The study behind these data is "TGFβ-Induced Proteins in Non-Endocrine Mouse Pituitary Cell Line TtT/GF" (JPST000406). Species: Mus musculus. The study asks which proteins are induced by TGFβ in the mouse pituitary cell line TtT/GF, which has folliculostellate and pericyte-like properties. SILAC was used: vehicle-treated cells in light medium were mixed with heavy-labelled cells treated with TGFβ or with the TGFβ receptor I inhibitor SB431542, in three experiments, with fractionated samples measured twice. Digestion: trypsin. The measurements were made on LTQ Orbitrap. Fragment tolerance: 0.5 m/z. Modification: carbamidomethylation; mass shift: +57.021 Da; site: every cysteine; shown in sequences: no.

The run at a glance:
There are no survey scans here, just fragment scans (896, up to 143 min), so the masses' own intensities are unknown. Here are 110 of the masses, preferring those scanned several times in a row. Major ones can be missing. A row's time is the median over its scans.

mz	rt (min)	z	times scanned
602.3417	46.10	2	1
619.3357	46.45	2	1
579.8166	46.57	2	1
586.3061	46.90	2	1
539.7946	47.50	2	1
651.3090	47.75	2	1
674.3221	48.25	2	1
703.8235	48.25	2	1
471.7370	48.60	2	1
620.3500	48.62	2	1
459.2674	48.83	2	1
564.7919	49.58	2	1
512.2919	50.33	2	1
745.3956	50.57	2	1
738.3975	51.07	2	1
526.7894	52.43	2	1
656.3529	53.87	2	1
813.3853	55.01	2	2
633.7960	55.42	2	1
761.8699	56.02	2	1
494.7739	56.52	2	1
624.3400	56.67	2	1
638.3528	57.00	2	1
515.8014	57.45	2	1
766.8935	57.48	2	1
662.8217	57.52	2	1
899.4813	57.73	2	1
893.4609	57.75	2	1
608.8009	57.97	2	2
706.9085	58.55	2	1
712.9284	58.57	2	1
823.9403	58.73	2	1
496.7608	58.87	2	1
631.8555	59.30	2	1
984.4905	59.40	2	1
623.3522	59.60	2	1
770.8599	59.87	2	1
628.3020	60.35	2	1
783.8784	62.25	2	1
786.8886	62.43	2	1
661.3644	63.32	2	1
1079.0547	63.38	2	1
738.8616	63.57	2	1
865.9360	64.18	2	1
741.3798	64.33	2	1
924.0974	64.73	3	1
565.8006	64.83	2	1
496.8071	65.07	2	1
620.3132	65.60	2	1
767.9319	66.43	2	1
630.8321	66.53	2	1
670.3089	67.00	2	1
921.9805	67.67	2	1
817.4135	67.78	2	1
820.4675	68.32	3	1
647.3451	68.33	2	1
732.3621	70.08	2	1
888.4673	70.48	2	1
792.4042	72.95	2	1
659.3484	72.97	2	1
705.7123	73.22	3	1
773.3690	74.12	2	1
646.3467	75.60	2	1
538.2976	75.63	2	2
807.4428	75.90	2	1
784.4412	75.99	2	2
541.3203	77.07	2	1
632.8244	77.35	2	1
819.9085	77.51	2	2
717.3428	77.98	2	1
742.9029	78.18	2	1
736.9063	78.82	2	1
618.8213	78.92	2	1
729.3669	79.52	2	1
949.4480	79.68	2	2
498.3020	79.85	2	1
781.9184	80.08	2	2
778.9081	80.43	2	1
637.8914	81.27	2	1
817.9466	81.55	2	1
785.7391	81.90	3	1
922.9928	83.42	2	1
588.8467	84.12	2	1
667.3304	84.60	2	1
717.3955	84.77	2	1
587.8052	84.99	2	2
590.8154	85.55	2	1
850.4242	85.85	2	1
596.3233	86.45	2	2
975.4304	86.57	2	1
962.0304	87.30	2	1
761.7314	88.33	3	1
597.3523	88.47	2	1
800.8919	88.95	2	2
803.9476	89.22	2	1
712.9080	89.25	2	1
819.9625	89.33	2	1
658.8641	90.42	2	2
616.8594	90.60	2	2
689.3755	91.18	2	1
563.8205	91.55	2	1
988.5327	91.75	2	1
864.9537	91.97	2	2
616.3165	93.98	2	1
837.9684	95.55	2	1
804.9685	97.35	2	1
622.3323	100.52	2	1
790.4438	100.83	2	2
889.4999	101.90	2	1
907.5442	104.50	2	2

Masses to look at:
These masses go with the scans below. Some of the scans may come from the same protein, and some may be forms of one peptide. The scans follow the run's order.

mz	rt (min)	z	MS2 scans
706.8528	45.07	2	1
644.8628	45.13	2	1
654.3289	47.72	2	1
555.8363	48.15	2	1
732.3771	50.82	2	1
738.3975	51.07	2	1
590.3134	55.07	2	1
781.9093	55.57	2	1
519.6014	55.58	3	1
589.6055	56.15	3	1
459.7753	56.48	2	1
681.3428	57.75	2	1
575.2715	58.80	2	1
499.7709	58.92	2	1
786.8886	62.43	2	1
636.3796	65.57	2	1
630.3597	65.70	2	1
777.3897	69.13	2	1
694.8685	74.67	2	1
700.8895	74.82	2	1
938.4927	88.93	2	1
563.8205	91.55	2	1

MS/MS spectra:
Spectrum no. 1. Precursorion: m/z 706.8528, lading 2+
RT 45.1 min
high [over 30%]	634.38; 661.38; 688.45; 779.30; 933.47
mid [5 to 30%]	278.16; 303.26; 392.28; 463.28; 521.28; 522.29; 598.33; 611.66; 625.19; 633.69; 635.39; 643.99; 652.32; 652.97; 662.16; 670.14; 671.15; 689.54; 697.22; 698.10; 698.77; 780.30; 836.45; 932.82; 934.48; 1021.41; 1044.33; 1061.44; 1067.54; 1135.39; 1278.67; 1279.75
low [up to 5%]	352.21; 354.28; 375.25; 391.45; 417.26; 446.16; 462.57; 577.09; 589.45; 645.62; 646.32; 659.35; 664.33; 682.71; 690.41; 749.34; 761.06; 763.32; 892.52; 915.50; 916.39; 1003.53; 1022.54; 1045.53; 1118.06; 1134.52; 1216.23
Assignment: K[Label:13C(6)]GCQPSDIENPR[Label:13C(6)]
Est. probability: 99%
Protein: Integrin beta-1 (Itgb1, P09055)
Assigned peaks: 278.16 = y2; 392.28 = y3; 521.28 = y4; 634.38 = y5; 749.34 = y6; 836.45 = y7; 933.47 = y8; 1061.44 = y9; 1278.67 = y11; 352.21 = b3; 664.33 = b6; 779.30 = b7; 892.52 = b8; 1021.41 = b9; 1135.39 = b10; 915.50 = y8-H2O; 916.39 = y8-NH3; 463.28 = b4-NH3; 646.32 = b6-H2O; 1003.53 = b9-H2O; 698.10 = precursor-H2O²⁺; 635.39 = y5 13C; 780.30 = b7 13C; 934.48 = y8 13C; 1022.54 = b9 13C; 1279.75 = y11 13C

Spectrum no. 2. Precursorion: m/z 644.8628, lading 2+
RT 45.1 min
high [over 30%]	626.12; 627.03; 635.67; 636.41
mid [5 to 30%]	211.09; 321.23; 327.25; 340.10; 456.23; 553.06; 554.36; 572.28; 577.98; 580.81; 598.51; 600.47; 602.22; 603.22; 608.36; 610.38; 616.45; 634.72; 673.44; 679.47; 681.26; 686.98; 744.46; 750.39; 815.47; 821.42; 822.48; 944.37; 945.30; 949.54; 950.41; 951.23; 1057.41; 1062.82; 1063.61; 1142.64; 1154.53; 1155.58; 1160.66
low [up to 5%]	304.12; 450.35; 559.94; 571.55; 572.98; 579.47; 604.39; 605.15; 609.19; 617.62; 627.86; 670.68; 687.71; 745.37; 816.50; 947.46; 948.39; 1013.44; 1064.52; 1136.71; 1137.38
Assignment: not identified

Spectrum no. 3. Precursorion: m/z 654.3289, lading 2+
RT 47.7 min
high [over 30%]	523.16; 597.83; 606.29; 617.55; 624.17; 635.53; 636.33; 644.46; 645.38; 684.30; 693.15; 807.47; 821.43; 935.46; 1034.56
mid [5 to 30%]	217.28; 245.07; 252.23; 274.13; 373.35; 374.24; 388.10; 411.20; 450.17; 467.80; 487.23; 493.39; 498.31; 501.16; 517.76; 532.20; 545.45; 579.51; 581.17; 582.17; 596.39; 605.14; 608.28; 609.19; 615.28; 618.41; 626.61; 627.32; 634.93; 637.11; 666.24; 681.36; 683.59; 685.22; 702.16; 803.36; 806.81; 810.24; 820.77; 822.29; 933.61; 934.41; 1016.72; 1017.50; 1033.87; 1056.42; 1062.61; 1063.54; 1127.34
Assignment: LCVQNSPQEAR[Label:13C(6)]
Est. probability: 99%
Protein: Cleavage stimulation factor subunit 2 (Cstf2, Q8BIQ5)
Assigned peaks: 252.23 = y2; 606.29 = y5; 807.47 = y7; 935.46 = y8; 1034.56 = y9; 517.76 = y9²⁺; 597.83 = y10²⁺; 274.13 = b2; 501.16 = b4; 615.28 = b5; 1056.42 = b9; 1017.50 = y9-NH3; 684.30 = b6-H2O; 645.38 = precursor-H2O²⁺; 685.22 = b6-H2O 13C

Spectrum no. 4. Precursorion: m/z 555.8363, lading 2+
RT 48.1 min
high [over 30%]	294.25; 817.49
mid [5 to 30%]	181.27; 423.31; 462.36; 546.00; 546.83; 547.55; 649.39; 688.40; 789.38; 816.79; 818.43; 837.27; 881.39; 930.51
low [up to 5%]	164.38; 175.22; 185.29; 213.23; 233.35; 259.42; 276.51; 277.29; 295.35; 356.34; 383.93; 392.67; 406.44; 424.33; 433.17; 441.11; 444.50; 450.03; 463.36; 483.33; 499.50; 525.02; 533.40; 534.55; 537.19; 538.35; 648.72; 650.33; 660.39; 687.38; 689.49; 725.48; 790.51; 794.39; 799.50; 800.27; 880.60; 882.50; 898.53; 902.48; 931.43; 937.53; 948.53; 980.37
Assignment: IVSR[Label:13C(6)]PEELR[Label:13C(6)]
Est. probability: 99%
Protein: T-complex protein 1 subunit gamma (Cct3, P80318)
Assigned peaks: 181.27 = y1; 294.25 = y2; 423.31 = y3; 649.39 = y5; 450.03 = y7²⁺; 462.36 = b4; 688.40 = b6; 817.49 = b7; 930.51 = b8; 799.50 = b7-H2O; 185.29 = a2; 546.83 = precursor-H2O²⁺; 424.33 = y3 13C; 463.36 = b4 13C; 650.33 = y5 13C; 689.49 = b6 13C; 818.43 = b7 13C; 931.43 = b8 13C

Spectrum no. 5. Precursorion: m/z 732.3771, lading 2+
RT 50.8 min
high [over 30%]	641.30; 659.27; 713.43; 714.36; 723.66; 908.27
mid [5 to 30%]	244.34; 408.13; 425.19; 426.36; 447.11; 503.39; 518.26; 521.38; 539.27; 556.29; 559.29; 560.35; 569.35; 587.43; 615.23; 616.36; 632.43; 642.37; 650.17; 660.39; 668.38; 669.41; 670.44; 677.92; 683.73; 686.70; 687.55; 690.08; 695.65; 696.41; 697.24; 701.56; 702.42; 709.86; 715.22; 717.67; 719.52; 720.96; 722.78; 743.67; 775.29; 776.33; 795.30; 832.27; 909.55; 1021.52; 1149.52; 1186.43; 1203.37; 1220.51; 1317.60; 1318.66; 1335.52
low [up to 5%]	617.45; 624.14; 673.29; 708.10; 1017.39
Assignment: KDAQILYNAGENK
Est. probability: 99%
Protein: Annexin A3 (Anxa3, O35639)
Assigned peaks: 447.11 = y4; 518.26 = y5; 632.43 = y6; 795.30 = y7; 908.27 = y8; 1021.52 = y9; 1149.52 = y10; 1220.51 = y11; 1335.52 = y12; 668.38 = y12²⁺; 556.29 = b5; 669.41 = b6; 832.27 = b7; 1017.39 = b9; 1203.37 = b11; 615.23 = y6-NH3; 425.19 = b4-H2O; 539.27 = b5-NH3; 1186.43 = b11-NH3; 659.27 = b12²⁺ or y12-H2O²⁺; 723.66 = precursor-H2O²⁺; 670.44 = b6 13C

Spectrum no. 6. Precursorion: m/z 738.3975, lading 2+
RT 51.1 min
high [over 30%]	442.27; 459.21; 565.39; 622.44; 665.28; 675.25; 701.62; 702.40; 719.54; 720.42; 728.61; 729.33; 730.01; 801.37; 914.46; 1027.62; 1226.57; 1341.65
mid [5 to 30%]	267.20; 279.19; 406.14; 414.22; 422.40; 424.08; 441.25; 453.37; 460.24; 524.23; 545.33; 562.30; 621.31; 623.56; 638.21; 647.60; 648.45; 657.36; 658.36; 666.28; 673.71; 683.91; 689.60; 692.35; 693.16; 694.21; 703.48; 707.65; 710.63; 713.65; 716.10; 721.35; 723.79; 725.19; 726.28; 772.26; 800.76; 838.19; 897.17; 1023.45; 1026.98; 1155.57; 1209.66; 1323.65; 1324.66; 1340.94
Assignment: K[Label:13C(6)]DAQILYNAGENK[Label:13C(6)]
Est. probability: 99%
Protein: Annexin A3 (Anxa3, O35639)
Assigned peaks: 267.20 = y2; 453.37 = y4; 524.23 = y5; 638.21 = y6; 801.37 = y7; 914.46 = y8; 1027.62 = y9; 1155.57 = y10; 1226.57 = y11; 1341.65 = y12; 562.30 = b5; 675.25 = b6; 1023.45 = b9; 1209.66 = b11; 1323.65 = b12; 621.31 = y6-NH3; 545.33 = b5-NH3; 657.36 = b6-H2O; 729.33 = precursor-H2O²⁺

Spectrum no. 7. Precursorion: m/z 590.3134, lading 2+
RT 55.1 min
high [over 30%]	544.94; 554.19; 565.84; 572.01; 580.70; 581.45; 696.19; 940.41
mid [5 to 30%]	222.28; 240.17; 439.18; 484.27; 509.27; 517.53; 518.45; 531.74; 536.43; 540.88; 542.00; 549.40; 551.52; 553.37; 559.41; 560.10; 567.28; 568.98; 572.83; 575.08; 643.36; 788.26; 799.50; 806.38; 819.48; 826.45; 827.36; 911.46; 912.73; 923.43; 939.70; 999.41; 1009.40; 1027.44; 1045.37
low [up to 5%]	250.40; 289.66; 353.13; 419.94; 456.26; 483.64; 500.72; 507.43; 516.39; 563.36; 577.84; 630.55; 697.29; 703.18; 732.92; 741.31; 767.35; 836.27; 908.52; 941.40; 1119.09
Assignment: R[Label:13C(6)]FEQEMLSK[Label:13C(6)]
Est. probability: 99%
Protein: STE20-like serine/threonine-protein kinase (Slk, O54988)
Assigned peaks: 240.17 = y2; 353.13 = y3; 484.27 = y4; 741.31 = y6; 509.27 = y8²⁺; 439.18 = b3; 567.28 = b4; 696.19 = b5; 827.36 = b6; 940.41 = b7; 1027.44 = b8; 999.41 = y8-H2O; 923.43 = b7-NH3; 1009.40 = b8-H2O; 697.29 = b5 13C; 941.40 = b7 13C

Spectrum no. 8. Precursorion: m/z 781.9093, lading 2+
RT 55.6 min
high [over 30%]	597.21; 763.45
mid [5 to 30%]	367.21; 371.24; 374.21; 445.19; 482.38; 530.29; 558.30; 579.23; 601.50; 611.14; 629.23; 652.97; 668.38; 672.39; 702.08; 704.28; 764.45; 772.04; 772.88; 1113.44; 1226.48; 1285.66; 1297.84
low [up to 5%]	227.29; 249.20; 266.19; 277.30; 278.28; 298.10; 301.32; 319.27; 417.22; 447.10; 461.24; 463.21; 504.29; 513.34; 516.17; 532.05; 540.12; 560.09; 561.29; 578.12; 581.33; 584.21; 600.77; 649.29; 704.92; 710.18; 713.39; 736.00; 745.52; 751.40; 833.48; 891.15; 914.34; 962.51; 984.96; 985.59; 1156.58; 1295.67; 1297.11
Assignment: HQALQAEIAGHEPR[Label:13C(6)]
Est. probability: 99%
Protein: Spectrin alpha chain, non-erythrocytic 1 (Sptan1, P16546)
Assigned peaks: 278.28 = y2; 601.50 = y5; 672.39 = y6; 985.59 = y9; 1297.84 = y12; 713.39 = y13²⁺; 266.19 = b2; 649.29 = b6; 962.51 = b9; 1156.58 = b11; 579.23 = b11²⁺; 1285.66 = b12; 249.20 = b2-NH3; 319.27 = b3-H2O

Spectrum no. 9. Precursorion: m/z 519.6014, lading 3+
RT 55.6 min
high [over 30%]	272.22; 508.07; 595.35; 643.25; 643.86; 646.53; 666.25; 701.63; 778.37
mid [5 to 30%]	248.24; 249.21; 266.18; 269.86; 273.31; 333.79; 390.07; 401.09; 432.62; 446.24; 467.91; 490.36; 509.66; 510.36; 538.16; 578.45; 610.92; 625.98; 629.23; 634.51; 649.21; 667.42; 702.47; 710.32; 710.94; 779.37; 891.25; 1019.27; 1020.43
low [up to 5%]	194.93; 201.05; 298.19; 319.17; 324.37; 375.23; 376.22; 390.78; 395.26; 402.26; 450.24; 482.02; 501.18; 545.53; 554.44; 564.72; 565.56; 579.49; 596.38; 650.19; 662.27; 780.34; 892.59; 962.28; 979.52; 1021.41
Relative to scan 8, the neutral mass is about 6.02 Da lighter. The peaks in common include that scan's b2 and b6. Shifted by that mass, divided by the ion's charge: that scan's y2 to 272.22, y5 to 595.35, y6 to 666.25, y9 to 979.52, y13²⁺ to 710.32.
Assignment: HQALQAEIAGHEPR
Est. probability: 99%
Protein: Spectrin alpha chain, non-erythrocytic 1 (Sptan1, P16546)
Assigned peaks: 272.22 = y2; 401.09 = y3; 538.16 = y4; 595.35 = y5; 666.25 = y6; 333.79 = y6²⁺; 979.52 = y9; 490.36 = y9²⁺; 554.44 = y10²⁺; 610.92 = y11²⁺; 646.53 = y12²⁺; 710.32 = y13²⁺; 266.18 = b2; 450.24 = b4; 649.21 = b6; 778.37 = b7; 510.36 = b10²⁺; 643.25 = b12²⁺; 248.24 = b2-H2O; 319.17 = b3-H2O; 390.07 = y7²⁺ or b7²⁺; 891.25 = b8 or y8-NH3; 596.38 = y5 13C; 650.19 = b6 13C; 667.42 = y6 13C

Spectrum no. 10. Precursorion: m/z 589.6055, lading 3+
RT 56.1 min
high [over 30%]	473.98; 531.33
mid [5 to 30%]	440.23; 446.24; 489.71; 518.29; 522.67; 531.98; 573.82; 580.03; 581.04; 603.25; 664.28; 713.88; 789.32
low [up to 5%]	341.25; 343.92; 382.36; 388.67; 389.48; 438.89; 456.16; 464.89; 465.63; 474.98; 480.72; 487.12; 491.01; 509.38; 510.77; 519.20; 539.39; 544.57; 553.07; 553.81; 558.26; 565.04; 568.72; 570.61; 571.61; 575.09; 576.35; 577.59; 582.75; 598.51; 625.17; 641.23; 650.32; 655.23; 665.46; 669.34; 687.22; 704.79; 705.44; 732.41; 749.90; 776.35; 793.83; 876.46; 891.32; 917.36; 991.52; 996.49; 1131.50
Assignment: LHHMSVADSGEYVCR[Label:13C(6)]
Est. probability: 99%
Protein: Basement membrane-specific heparan sulfate proteoglycan core protein (Hspg2, Q05793)
Assigned peaks: 341.25 = y2; 440.23 = y3; 603.25 = y4; 732.41 = y5; 789.32 = y6; 876.46 = y7; 438.89 = y7²⁺; 531.33 = y9²⁺; 776.35 = b7; 388.67 = b7²⁺; 891.32 = b8; 446.24 = b8²⁺; 489.71 = b9²⁺; 518.29 = b10²⁺; 582.75 = b11²⁺; 664.28 = b12²⁺; 713.88 = b13²⁺; 793.83 = b14²⁺; 480.72 = b9-H2O²⁺; 573.82 = b11-H2O²⁺

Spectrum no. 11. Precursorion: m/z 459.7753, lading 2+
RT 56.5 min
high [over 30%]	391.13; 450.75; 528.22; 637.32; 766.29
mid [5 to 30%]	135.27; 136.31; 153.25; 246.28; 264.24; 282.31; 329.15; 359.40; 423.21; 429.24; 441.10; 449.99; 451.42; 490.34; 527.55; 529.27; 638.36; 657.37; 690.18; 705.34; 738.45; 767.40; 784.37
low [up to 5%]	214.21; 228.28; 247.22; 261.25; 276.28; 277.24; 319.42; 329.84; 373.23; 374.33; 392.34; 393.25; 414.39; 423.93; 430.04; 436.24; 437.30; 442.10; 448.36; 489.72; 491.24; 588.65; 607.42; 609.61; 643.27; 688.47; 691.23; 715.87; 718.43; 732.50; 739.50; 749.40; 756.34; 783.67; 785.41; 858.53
Assignment: R[Label:13C(6)]LDVFEK[Label:13C(6)]
Est. probability: 99%
Protein: 26S proteasome non-ATPase regulatory subunit 1 (Psmd1, Q3TXS7)
Assigned peaks: 153.25 = y1; 282.31 = y2; 429.24 = y3; 528.22 = y4; 643.27 = y5; 756.34 = y6; 276.28 = b2; 391.13 = b3; 490.34 = b4; 637.32 = b5; 766.29 = b6; 264.24 = y2-H2O; 373.23 = b3-H2O; 749.40 = b6-NH3; 450.75 = precursor-H2O²⁺; 491.24 = b4 13C; 529.27 = y4 13C; 638.36 = b5 13C; 767.40 = b6 13C

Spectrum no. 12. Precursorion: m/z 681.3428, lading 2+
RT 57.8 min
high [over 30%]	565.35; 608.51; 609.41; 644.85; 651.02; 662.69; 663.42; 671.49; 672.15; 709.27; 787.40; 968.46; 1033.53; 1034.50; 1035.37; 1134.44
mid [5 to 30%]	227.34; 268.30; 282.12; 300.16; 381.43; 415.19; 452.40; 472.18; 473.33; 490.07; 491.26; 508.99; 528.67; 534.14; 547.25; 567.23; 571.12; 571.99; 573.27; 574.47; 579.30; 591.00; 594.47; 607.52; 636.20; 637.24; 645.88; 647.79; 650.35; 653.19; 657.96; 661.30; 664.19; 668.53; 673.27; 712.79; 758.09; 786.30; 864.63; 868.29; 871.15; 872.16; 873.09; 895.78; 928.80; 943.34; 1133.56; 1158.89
Assignment: INVYYNEAAGNK[Label:13C(6)]
Est. probability: 40%
Next best: something unlisted (confidence 60%)
Protein: Tubulin beta-2A chain (Tubb2a, Q7TMM9), if the peptide is right
Assigned peaks: 709.27 = y7; 1035.37 = y9; 1134.44 = y10; 490.07 = b4; 653.19 = b5; 472.18 = b4-H2O; 636.20 = b5-NH3; 868.29 = a7; 672.15 = precursor-H2O²⁺

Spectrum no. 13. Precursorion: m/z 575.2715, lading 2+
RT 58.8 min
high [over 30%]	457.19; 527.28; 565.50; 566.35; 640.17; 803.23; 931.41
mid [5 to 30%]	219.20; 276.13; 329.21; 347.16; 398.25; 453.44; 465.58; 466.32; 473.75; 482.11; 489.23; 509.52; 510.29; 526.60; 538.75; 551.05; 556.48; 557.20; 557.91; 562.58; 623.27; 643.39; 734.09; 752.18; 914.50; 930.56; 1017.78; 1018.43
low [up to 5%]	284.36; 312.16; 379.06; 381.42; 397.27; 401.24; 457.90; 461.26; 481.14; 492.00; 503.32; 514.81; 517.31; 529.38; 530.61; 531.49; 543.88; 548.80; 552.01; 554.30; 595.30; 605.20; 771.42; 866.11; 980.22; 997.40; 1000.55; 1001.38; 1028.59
Assignment: MSQYLENMK[Label:13C(6)]
Est. probability: 99%
Protein: NADH-cytochrome b5 reductase 3 (Cyb5r3, Q9DCN2)
Assigned peaks: 398.25 = y3; 527.28 = y4; 640.17 = y5; 803.23 = y6; 931.41 = y7; 466.32 = y7²⁺; 1018.43 = y8; 219.20 = b2; 347.16 = b3; 623.27 = b5; 752.18 = b6; 997.40 = b8; 914.50 = y7-NH3; 457.19 = y7-H2O²⁺; 1000.55 = y8-H2O; 1001.38 = y8-NH3; 329.21 = b3-H2O; 605.20 = b5-H2O; 595.30 = a5; 510.29 = b4 or y4-NH3; 566.35 = precursor-H2O²⁺

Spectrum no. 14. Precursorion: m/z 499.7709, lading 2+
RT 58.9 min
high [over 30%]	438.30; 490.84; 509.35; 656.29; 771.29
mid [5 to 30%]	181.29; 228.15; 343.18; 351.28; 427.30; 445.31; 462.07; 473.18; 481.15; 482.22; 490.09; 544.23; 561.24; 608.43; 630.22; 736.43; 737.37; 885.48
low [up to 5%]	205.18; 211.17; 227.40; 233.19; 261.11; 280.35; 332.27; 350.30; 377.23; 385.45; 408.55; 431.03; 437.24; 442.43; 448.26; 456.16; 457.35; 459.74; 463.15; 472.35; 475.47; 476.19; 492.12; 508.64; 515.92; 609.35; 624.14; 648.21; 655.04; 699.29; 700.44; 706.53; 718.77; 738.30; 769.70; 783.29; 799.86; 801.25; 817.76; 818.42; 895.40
Assignment: LNDFASAVR[Label:13C(6)]
Est. probability: 99%
Protein: Cytochrome c oxidase subunit 5A, mitochondrial (Cox5a, P12787)
Assigned peaks: 181.29 = y1; 280.35 = y2; 351.28 = y3; 438.30 = y4; 509.35 = y5; 656.29 = y6; 771.29 = y7; 885.48 = y8; 228.15 = b2; 343.18 = b3; 561.24 = b5; 818.42 = b8; 211.17 = b2-NH3; 473.18 = b4-NH3; 544.23 = b5-NH3; 630.22 = b6-H2O; 490.84 = precursor-H2O²⁺

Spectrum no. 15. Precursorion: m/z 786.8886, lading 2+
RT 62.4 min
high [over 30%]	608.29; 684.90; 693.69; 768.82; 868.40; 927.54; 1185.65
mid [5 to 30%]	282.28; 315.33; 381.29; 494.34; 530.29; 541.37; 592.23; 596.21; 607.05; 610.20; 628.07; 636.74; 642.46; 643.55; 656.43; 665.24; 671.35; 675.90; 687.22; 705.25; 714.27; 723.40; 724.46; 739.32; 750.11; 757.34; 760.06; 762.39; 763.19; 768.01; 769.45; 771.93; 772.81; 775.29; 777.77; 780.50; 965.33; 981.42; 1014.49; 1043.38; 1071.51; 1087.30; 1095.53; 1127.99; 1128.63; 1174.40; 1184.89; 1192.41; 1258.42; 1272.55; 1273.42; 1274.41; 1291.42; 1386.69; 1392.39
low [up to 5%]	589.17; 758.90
Assignment: SVGGSGGGSFGDNLVTR[Label:13C(6)]
Est. probability: 99%
Protein: Prelamin-A/C (Lmna, P48678)
Assigned peaks: 282.28 = y2; 381.29 = y3; 494.34 = y4; 608.29 = y5; 723.40 = y6; 780.50 = y7; 927.54 = y8; 1014.49 = y9; 1071.51 = y10; 1128.63 = y11; 1185.65 = y12; 1272.55 = y13; 636.74 = y13²⁺; 665.24 = y14²⁺; 1386.69 = y15; 693.69 = y15²⁺; 965.33 = b12; 1192.41 = b14; 1291.42 = b15; 762.39 = y7-H2O; 684.90 = y15-H2O²⁺; 541.37 = b8-H2O; 775.29 = b10-H2O; 1174.40 = b14-H2O; 777.77 = precursor-H2O²⁺

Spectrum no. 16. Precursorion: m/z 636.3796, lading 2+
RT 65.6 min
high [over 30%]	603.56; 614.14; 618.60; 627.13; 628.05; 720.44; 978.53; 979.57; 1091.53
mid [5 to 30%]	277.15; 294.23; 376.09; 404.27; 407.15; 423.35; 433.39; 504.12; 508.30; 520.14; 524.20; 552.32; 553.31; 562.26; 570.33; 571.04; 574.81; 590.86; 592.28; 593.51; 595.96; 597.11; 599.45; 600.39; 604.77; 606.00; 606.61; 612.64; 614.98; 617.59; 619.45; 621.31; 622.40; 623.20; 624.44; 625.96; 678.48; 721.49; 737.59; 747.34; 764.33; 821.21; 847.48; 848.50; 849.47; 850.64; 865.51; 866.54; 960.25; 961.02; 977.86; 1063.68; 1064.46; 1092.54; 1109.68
Assignment: MR[Label:13C(6)]EEVITLIR[Label:13C(6)]
Est. probability: 99%
Protein: Ras GTPase-activating-like protein IQGAP1 (Iqgap1, Q9JKF1)
Assigned peaks: 407.15 = y3; 508.30 = y4; 621.31 = y5; 720.44 = y6; 849.47 = y7; 978.53 = y8; 571.04 = y9²⁺; 552.32 = b4; 764.33 = b6; 865.51 = b7; 433.39 = b7²⁺; 1091.53 = b9; 747.34 = b6-NH3; 847.48 = b7-H2O; 524.20 = a4; 277.15 = y2-NH3 or b2-NH3; 294.23 = y2 or b2; 627.13 = precursor-H2O²⁺; 553.31 = b4 13C; 721.49 = y6 13C; 848.50 = b7-H2O 13C; 850.64 = y7 13C; 866.54 = b7 13C; 979.57 = y8 13C

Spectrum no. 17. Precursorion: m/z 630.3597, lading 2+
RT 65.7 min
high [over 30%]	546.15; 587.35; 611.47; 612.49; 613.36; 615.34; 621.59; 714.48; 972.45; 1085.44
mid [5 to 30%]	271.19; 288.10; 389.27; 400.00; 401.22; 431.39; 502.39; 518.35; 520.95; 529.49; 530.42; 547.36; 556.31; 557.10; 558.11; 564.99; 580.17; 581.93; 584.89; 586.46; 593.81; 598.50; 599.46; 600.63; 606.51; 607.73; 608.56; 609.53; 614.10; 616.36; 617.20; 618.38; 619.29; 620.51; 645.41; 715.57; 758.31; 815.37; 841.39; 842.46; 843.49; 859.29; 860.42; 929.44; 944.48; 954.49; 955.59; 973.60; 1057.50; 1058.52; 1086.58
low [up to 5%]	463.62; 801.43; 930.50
Assignment: MREEVITLIR
Est. probability: 99%
Protein: Ras GTPase-activating-like protein IQGAP1 (Iqgap1, Q9JKF1)
Assigned peaks: 401.22 = y3; 502.39 = y4; 615.34 = y5; 714.48 = y6; 843.49 = y7; 564.99 = y9²⁺; 546.15 = b4; 758.31 = b6; 859.29 = b7; 1085.44 = b9; 400.00 = b3-NH3; 841.39 = b7-H2O; 389.27 = a3; 617.20 = a5; 944.48 = a8; 1057.50 = a9; 271.19 = y2-NH3 or b2-NH3; 288.10 = b2 or y2; 954.49 = b8-H2O or y8-H2O; 972.45 = y8 or b8; 621.59 = precursor-H2O²⁺; 616.36 = y5 13C; 715.57 = y6 13C; 860.42 = b7 13C; 1086.58 = b9 13C

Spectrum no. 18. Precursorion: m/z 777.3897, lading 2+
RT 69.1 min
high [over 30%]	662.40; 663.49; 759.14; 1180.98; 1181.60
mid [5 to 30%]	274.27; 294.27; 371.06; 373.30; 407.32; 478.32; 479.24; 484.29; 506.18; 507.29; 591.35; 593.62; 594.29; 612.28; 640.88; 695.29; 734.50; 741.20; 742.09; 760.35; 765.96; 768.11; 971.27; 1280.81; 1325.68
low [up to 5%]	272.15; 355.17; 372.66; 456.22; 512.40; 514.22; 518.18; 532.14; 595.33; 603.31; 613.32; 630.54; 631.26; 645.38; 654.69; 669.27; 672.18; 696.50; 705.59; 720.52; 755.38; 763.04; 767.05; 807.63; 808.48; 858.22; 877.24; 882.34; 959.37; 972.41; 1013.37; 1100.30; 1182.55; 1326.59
Assignment: LCVPAMNVNDSVTK[Label:13C(6)]
Est. probability: 99%
Protein: Putative adenosylhomocysteinase 3 (Ahcyl2, Q68FL4) (or a close relative)
Assigned peaks: 669.27 = y6; 1181.60 = y11; 591.35 = y11²⁺; 1280.81 = y12; 640.88 = y12²⁺; 274.27 = b2; 373.30 = b3; 355.17 = b3-H2O; 1182.55 = y11 13C

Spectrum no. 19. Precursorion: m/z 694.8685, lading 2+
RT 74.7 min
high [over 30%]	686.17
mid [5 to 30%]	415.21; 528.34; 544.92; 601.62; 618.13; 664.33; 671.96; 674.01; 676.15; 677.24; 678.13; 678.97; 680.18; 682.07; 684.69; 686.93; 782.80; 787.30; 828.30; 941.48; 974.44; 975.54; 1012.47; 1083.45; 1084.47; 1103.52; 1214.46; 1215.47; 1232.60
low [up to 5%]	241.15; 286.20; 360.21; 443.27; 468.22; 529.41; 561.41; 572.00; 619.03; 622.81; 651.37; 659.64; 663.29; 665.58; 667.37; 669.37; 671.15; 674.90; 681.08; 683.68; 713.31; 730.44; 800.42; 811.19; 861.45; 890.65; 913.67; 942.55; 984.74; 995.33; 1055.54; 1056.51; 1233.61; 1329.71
Assignment: REELSNVLAAMR
Est. probability: 99%
Protein: Large ribosomal subunit protein eL36 (Rpl36, P47964)
Assigned peaks: 861.45 = y8; 974.44 = y9; 1103.52 = y10; 1232.60 = y11; 286.20 = b2; 415.21 = b3; 528.34 = b4; 828.30 = b7; 941.48 = b8; 1012.47 = b9; 1083.45 = b10; 1214.46 = b11; 1055.54 = a10; 686.17 = precursor-H2O²⁺; 529.41 = b4 13C; 942.55 = b8 13C; 975.54 = y9 13C; 1084.47 = b10 13C; 1233.61 = y11 13C

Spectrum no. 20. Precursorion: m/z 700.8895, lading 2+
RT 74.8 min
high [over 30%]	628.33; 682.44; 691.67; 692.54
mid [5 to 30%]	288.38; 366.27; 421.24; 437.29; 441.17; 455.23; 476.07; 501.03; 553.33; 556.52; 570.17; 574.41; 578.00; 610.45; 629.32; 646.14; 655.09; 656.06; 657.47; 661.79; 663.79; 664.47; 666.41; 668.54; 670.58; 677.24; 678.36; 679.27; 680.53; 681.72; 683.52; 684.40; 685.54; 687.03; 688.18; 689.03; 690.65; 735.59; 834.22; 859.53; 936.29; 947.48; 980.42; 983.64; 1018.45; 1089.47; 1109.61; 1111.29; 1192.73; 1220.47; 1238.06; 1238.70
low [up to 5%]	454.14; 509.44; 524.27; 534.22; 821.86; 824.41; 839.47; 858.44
Assignment: R[Label:13C(6)]EELSNVLAAMR[Label:13C(6)]
Est. probability: 99%
Protein: Large ribosomal subunit protein eL36 (Rpl36, P47964)
Assigned peaks: 454.14 = y4; 666.41 = y6; 980.42 = y9; 1109.61 = y10; 1238.70 = y11; 421.24 = b3; 534.22 = b4; 834.22 = b7; 947.48 = b8; 1018.45 = b9; 1089.47 = b10; 1220.47 = b11; 691.67 = precursor-H2O²⁺

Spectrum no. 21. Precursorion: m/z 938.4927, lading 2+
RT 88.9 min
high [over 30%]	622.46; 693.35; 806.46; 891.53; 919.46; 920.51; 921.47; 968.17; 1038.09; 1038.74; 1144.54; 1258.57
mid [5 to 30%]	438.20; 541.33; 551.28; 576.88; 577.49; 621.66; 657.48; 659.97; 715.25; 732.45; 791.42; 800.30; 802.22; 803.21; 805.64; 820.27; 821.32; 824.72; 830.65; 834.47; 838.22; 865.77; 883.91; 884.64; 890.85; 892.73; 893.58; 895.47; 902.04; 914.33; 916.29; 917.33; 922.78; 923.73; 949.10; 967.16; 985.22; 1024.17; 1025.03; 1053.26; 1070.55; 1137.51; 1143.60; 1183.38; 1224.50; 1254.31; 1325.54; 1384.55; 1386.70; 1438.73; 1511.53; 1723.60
Assignment: LYNTCSVFGPDGSLLVK[Label:13C(6)]
Est. probability: 90%
Protein: Omega-amidase NIT2 (Nit2, Q9JHW2)
Assigned peaks: 622.46 = y6; 834.47 = y8; 891.53 = y9; 1038.74 = y10; 1137.51 = y11; 1224.50 = y12; 1384.55 = y13; 693.35 = y13²⁺; 800.30 = y15²⁺; 838.22 = b7; 985.22 = b8; 1254.31 = b11; 1511.53 = b14; 1723.60 = b16; 791.42 = y15-H2O²⁺; 820.27 = b7-H2O; 821.32 = b7-NH3

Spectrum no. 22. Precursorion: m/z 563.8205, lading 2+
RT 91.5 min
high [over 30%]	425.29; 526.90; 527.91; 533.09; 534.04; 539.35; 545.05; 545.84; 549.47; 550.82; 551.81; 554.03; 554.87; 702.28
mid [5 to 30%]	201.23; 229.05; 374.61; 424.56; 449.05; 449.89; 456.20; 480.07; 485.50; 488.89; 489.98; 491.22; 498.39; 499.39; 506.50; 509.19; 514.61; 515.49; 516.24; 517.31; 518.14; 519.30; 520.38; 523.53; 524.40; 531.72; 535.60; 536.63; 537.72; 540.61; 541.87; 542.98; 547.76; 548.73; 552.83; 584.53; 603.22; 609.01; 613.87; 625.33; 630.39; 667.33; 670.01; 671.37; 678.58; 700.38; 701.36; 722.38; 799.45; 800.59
Assignment: DIVQFVPFR[Label:13C(6)]
Est. probability: 99%
Protein: Copine-2 (Cpne2, P59108) (or a close relative)
Assigned peaks: 425.29 = y3; 524.40 = y4; 671.37 = y5; 449.89 = y7²⁺; 506.50 = y8²⁺; 229.05 = b2; 456.20 = b4; 603.22 = b5; 702.28 = b6; 201.23 = a2; 799.45 = y6 or b7

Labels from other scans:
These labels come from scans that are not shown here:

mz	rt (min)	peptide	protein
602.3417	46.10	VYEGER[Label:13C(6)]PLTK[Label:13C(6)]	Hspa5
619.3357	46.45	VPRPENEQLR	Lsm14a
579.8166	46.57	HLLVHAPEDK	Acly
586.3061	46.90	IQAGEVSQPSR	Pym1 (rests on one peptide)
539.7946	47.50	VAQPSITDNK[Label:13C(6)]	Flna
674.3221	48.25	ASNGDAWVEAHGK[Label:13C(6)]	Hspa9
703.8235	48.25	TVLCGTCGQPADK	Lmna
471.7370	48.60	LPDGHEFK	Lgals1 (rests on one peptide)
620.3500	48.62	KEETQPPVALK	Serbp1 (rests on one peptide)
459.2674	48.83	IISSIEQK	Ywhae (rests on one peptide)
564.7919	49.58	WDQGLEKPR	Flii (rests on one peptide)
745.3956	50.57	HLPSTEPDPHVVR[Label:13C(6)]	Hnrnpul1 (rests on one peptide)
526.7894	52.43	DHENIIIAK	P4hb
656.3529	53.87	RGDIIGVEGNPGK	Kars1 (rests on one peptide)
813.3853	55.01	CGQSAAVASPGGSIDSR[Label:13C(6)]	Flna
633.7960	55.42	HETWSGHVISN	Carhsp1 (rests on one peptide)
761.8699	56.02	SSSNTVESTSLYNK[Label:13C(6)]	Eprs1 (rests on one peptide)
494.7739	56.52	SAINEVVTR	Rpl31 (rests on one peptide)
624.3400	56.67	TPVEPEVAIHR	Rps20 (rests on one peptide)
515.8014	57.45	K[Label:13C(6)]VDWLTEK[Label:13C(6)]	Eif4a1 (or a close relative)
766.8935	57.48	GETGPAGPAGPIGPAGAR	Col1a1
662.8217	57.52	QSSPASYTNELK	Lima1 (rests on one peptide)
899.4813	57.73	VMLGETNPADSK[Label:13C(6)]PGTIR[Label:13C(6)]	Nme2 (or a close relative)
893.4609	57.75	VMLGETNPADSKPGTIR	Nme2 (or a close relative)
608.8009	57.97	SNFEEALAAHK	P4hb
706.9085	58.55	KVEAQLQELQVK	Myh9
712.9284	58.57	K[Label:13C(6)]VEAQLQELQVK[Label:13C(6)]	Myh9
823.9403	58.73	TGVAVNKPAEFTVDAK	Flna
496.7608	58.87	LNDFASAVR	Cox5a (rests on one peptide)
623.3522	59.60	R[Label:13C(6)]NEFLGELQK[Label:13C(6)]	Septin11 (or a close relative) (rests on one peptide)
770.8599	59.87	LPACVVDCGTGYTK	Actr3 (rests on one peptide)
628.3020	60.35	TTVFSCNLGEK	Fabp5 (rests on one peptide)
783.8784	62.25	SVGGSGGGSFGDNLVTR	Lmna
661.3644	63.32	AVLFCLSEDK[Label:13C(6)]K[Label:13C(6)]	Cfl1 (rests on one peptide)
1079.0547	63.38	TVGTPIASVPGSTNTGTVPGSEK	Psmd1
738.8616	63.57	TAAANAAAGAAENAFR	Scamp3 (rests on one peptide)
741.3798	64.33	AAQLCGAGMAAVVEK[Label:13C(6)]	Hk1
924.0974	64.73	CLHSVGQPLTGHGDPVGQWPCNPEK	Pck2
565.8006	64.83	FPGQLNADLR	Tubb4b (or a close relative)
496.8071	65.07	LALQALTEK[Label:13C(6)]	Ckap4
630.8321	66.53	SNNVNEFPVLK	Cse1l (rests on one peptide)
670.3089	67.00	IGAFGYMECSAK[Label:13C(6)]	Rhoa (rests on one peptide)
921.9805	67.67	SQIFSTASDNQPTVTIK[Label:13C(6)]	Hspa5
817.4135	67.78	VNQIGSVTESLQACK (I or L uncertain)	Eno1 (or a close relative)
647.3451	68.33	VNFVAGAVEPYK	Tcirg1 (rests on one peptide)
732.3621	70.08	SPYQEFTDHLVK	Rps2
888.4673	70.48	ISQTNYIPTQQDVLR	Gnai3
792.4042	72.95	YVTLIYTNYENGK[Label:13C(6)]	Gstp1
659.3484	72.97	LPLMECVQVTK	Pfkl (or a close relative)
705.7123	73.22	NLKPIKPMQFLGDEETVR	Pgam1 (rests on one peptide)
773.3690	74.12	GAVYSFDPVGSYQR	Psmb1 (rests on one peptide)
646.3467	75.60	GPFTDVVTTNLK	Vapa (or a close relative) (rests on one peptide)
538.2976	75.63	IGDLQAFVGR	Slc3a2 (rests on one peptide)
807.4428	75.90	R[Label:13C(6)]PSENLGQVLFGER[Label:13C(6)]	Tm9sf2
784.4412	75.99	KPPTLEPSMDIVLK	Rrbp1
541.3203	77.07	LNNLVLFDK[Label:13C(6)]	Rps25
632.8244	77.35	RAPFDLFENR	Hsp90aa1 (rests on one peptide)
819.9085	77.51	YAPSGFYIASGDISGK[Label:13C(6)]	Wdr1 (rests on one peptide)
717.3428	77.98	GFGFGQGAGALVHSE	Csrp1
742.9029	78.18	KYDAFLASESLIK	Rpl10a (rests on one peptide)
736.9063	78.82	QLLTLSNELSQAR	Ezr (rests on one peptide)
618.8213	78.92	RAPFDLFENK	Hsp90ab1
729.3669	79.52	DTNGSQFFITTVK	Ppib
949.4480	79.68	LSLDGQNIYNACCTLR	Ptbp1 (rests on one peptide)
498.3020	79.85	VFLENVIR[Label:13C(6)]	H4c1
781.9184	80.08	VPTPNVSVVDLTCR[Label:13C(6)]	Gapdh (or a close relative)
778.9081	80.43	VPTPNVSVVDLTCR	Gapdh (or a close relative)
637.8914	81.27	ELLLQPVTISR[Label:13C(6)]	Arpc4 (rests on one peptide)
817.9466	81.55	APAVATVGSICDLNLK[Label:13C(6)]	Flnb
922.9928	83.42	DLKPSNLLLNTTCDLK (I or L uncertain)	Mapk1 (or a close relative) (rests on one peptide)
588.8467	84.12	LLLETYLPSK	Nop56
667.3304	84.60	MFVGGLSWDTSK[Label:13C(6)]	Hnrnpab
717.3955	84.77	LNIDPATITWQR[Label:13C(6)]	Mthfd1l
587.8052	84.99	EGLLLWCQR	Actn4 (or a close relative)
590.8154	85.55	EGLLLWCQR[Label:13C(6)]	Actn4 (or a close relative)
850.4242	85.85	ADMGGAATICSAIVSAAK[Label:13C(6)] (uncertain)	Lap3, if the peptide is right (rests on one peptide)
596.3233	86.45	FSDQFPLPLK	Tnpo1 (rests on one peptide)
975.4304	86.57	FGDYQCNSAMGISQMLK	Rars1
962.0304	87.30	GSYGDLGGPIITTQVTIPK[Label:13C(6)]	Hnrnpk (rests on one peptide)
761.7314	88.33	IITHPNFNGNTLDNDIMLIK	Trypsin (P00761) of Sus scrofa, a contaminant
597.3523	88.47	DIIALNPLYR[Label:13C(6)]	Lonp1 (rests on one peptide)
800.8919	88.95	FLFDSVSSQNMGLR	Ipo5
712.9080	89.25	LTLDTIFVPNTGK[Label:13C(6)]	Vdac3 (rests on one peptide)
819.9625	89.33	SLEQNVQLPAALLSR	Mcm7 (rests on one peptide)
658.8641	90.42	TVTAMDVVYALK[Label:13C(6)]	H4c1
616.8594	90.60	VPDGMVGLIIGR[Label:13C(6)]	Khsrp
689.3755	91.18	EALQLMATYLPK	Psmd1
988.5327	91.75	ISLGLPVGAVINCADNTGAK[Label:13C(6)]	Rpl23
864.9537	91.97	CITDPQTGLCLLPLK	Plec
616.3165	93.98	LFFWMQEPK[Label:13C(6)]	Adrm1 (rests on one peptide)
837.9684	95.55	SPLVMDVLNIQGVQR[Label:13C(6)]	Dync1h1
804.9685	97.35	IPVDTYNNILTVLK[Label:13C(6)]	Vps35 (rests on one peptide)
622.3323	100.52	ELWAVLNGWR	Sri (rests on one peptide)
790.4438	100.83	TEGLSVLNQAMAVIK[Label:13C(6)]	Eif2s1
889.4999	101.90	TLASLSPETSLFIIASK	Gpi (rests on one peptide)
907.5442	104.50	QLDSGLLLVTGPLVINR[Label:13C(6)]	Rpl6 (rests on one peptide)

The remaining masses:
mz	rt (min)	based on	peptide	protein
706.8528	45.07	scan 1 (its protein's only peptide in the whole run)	K[Label:13C(6)]GCQPSDIENPR[Label:13C(6)]	Itgb1 (rests on one peptide)
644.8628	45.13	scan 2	unknown	-
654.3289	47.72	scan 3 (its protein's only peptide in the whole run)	LCVQNSPQEAR[Label:13C(6)]	Cstf2 (rests on one peptide)
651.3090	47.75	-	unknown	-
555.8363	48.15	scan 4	IVSR[Label:13C(6)]PEELR[Label:13C(6)]	Cct3
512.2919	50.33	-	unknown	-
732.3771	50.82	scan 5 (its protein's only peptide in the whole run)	KDAQILYNAGENK	Anxa3 (rests on one peptide)
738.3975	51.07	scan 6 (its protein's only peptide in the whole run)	K[Label:13C(6)]DAQILYNAGENK[Label:13C(6)]	Anxa3 (rests on one peptide)
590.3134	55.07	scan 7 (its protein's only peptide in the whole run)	R[Label:13C(6)]FEQEMLSK[Label:13C(6)]	Slk (rests on one peptide)
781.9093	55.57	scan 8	HQALQAEIAGHEPR[Label:13C(6)]	Sptan1
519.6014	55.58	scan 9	HQALQAEIAGHEPR	Sptan1
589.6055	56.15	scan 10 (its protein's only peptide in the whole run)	LHHMSVADSGEYVCR[Label:13C(6)]	Hspg2 (rests on one peptide)
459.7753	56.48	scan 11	R[Label:13C(6)]LDVFEK[Label:13C(6)]	Psmd1
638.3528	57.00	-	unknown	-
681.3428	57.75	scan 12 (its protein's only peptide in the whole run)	INVYYNEAAGNK[Label:13C(6)] (only a guess)	Tubb2a, if the peptide is right (rests on one peptide)
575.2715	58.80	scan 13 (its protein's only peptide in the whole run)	MSQYLENMK[Label:13C(6)]	Cyb5r3 (rests on one peptide)
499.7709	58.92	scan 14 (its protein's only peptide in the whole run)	LNDFASAVR[Label:13C(6)]	Cox5a (rests on one peptide)
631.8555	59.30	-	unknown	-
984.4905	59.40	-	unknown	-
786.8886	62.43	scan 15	SVGGSGGGSFGDNLVTR[Label:13C(6)]	Lmna
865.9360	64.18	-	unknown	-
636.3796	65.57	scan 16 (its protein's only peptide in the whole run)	MR[Label:13C(6)]EEVITLIR[Label:13C(6)]	Iqgap1 (rests on one peptide)
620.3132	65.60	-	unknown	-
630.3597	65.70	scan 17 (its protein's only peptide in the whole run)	MREEVITLIR	Iqgap1 (rests on one peptide)
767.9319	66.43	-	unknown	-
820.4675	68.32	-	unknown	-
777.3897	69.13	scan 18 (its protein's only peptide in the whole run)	LCVPAMNVNDSVTK[Label:13C(6)]	Ahcyl2 (or a close relative) (rests on one peptide)
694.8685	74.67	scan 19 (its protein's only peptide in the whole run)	REELSNVLAAMR	Rpl36 (rests on one peptide)
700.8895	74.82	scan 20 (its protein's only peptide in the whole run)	R[Label:13C(6)]EELSNVLAAMR[Label:13C(6)]	Rpl36 (rests on one peptide)
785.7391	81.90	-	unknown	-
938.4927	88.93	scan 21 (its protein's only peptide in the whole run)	LYNTCSVFGPDGSLLVK[Label:13C(6)]	Nit2 (rests on one peptide)
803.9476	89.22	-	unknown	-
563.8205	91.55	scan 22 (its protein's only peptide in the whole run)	DIVQFVPFR[Label:13C(6)]	Cpne2 (or a close relative) (rests on one peptide)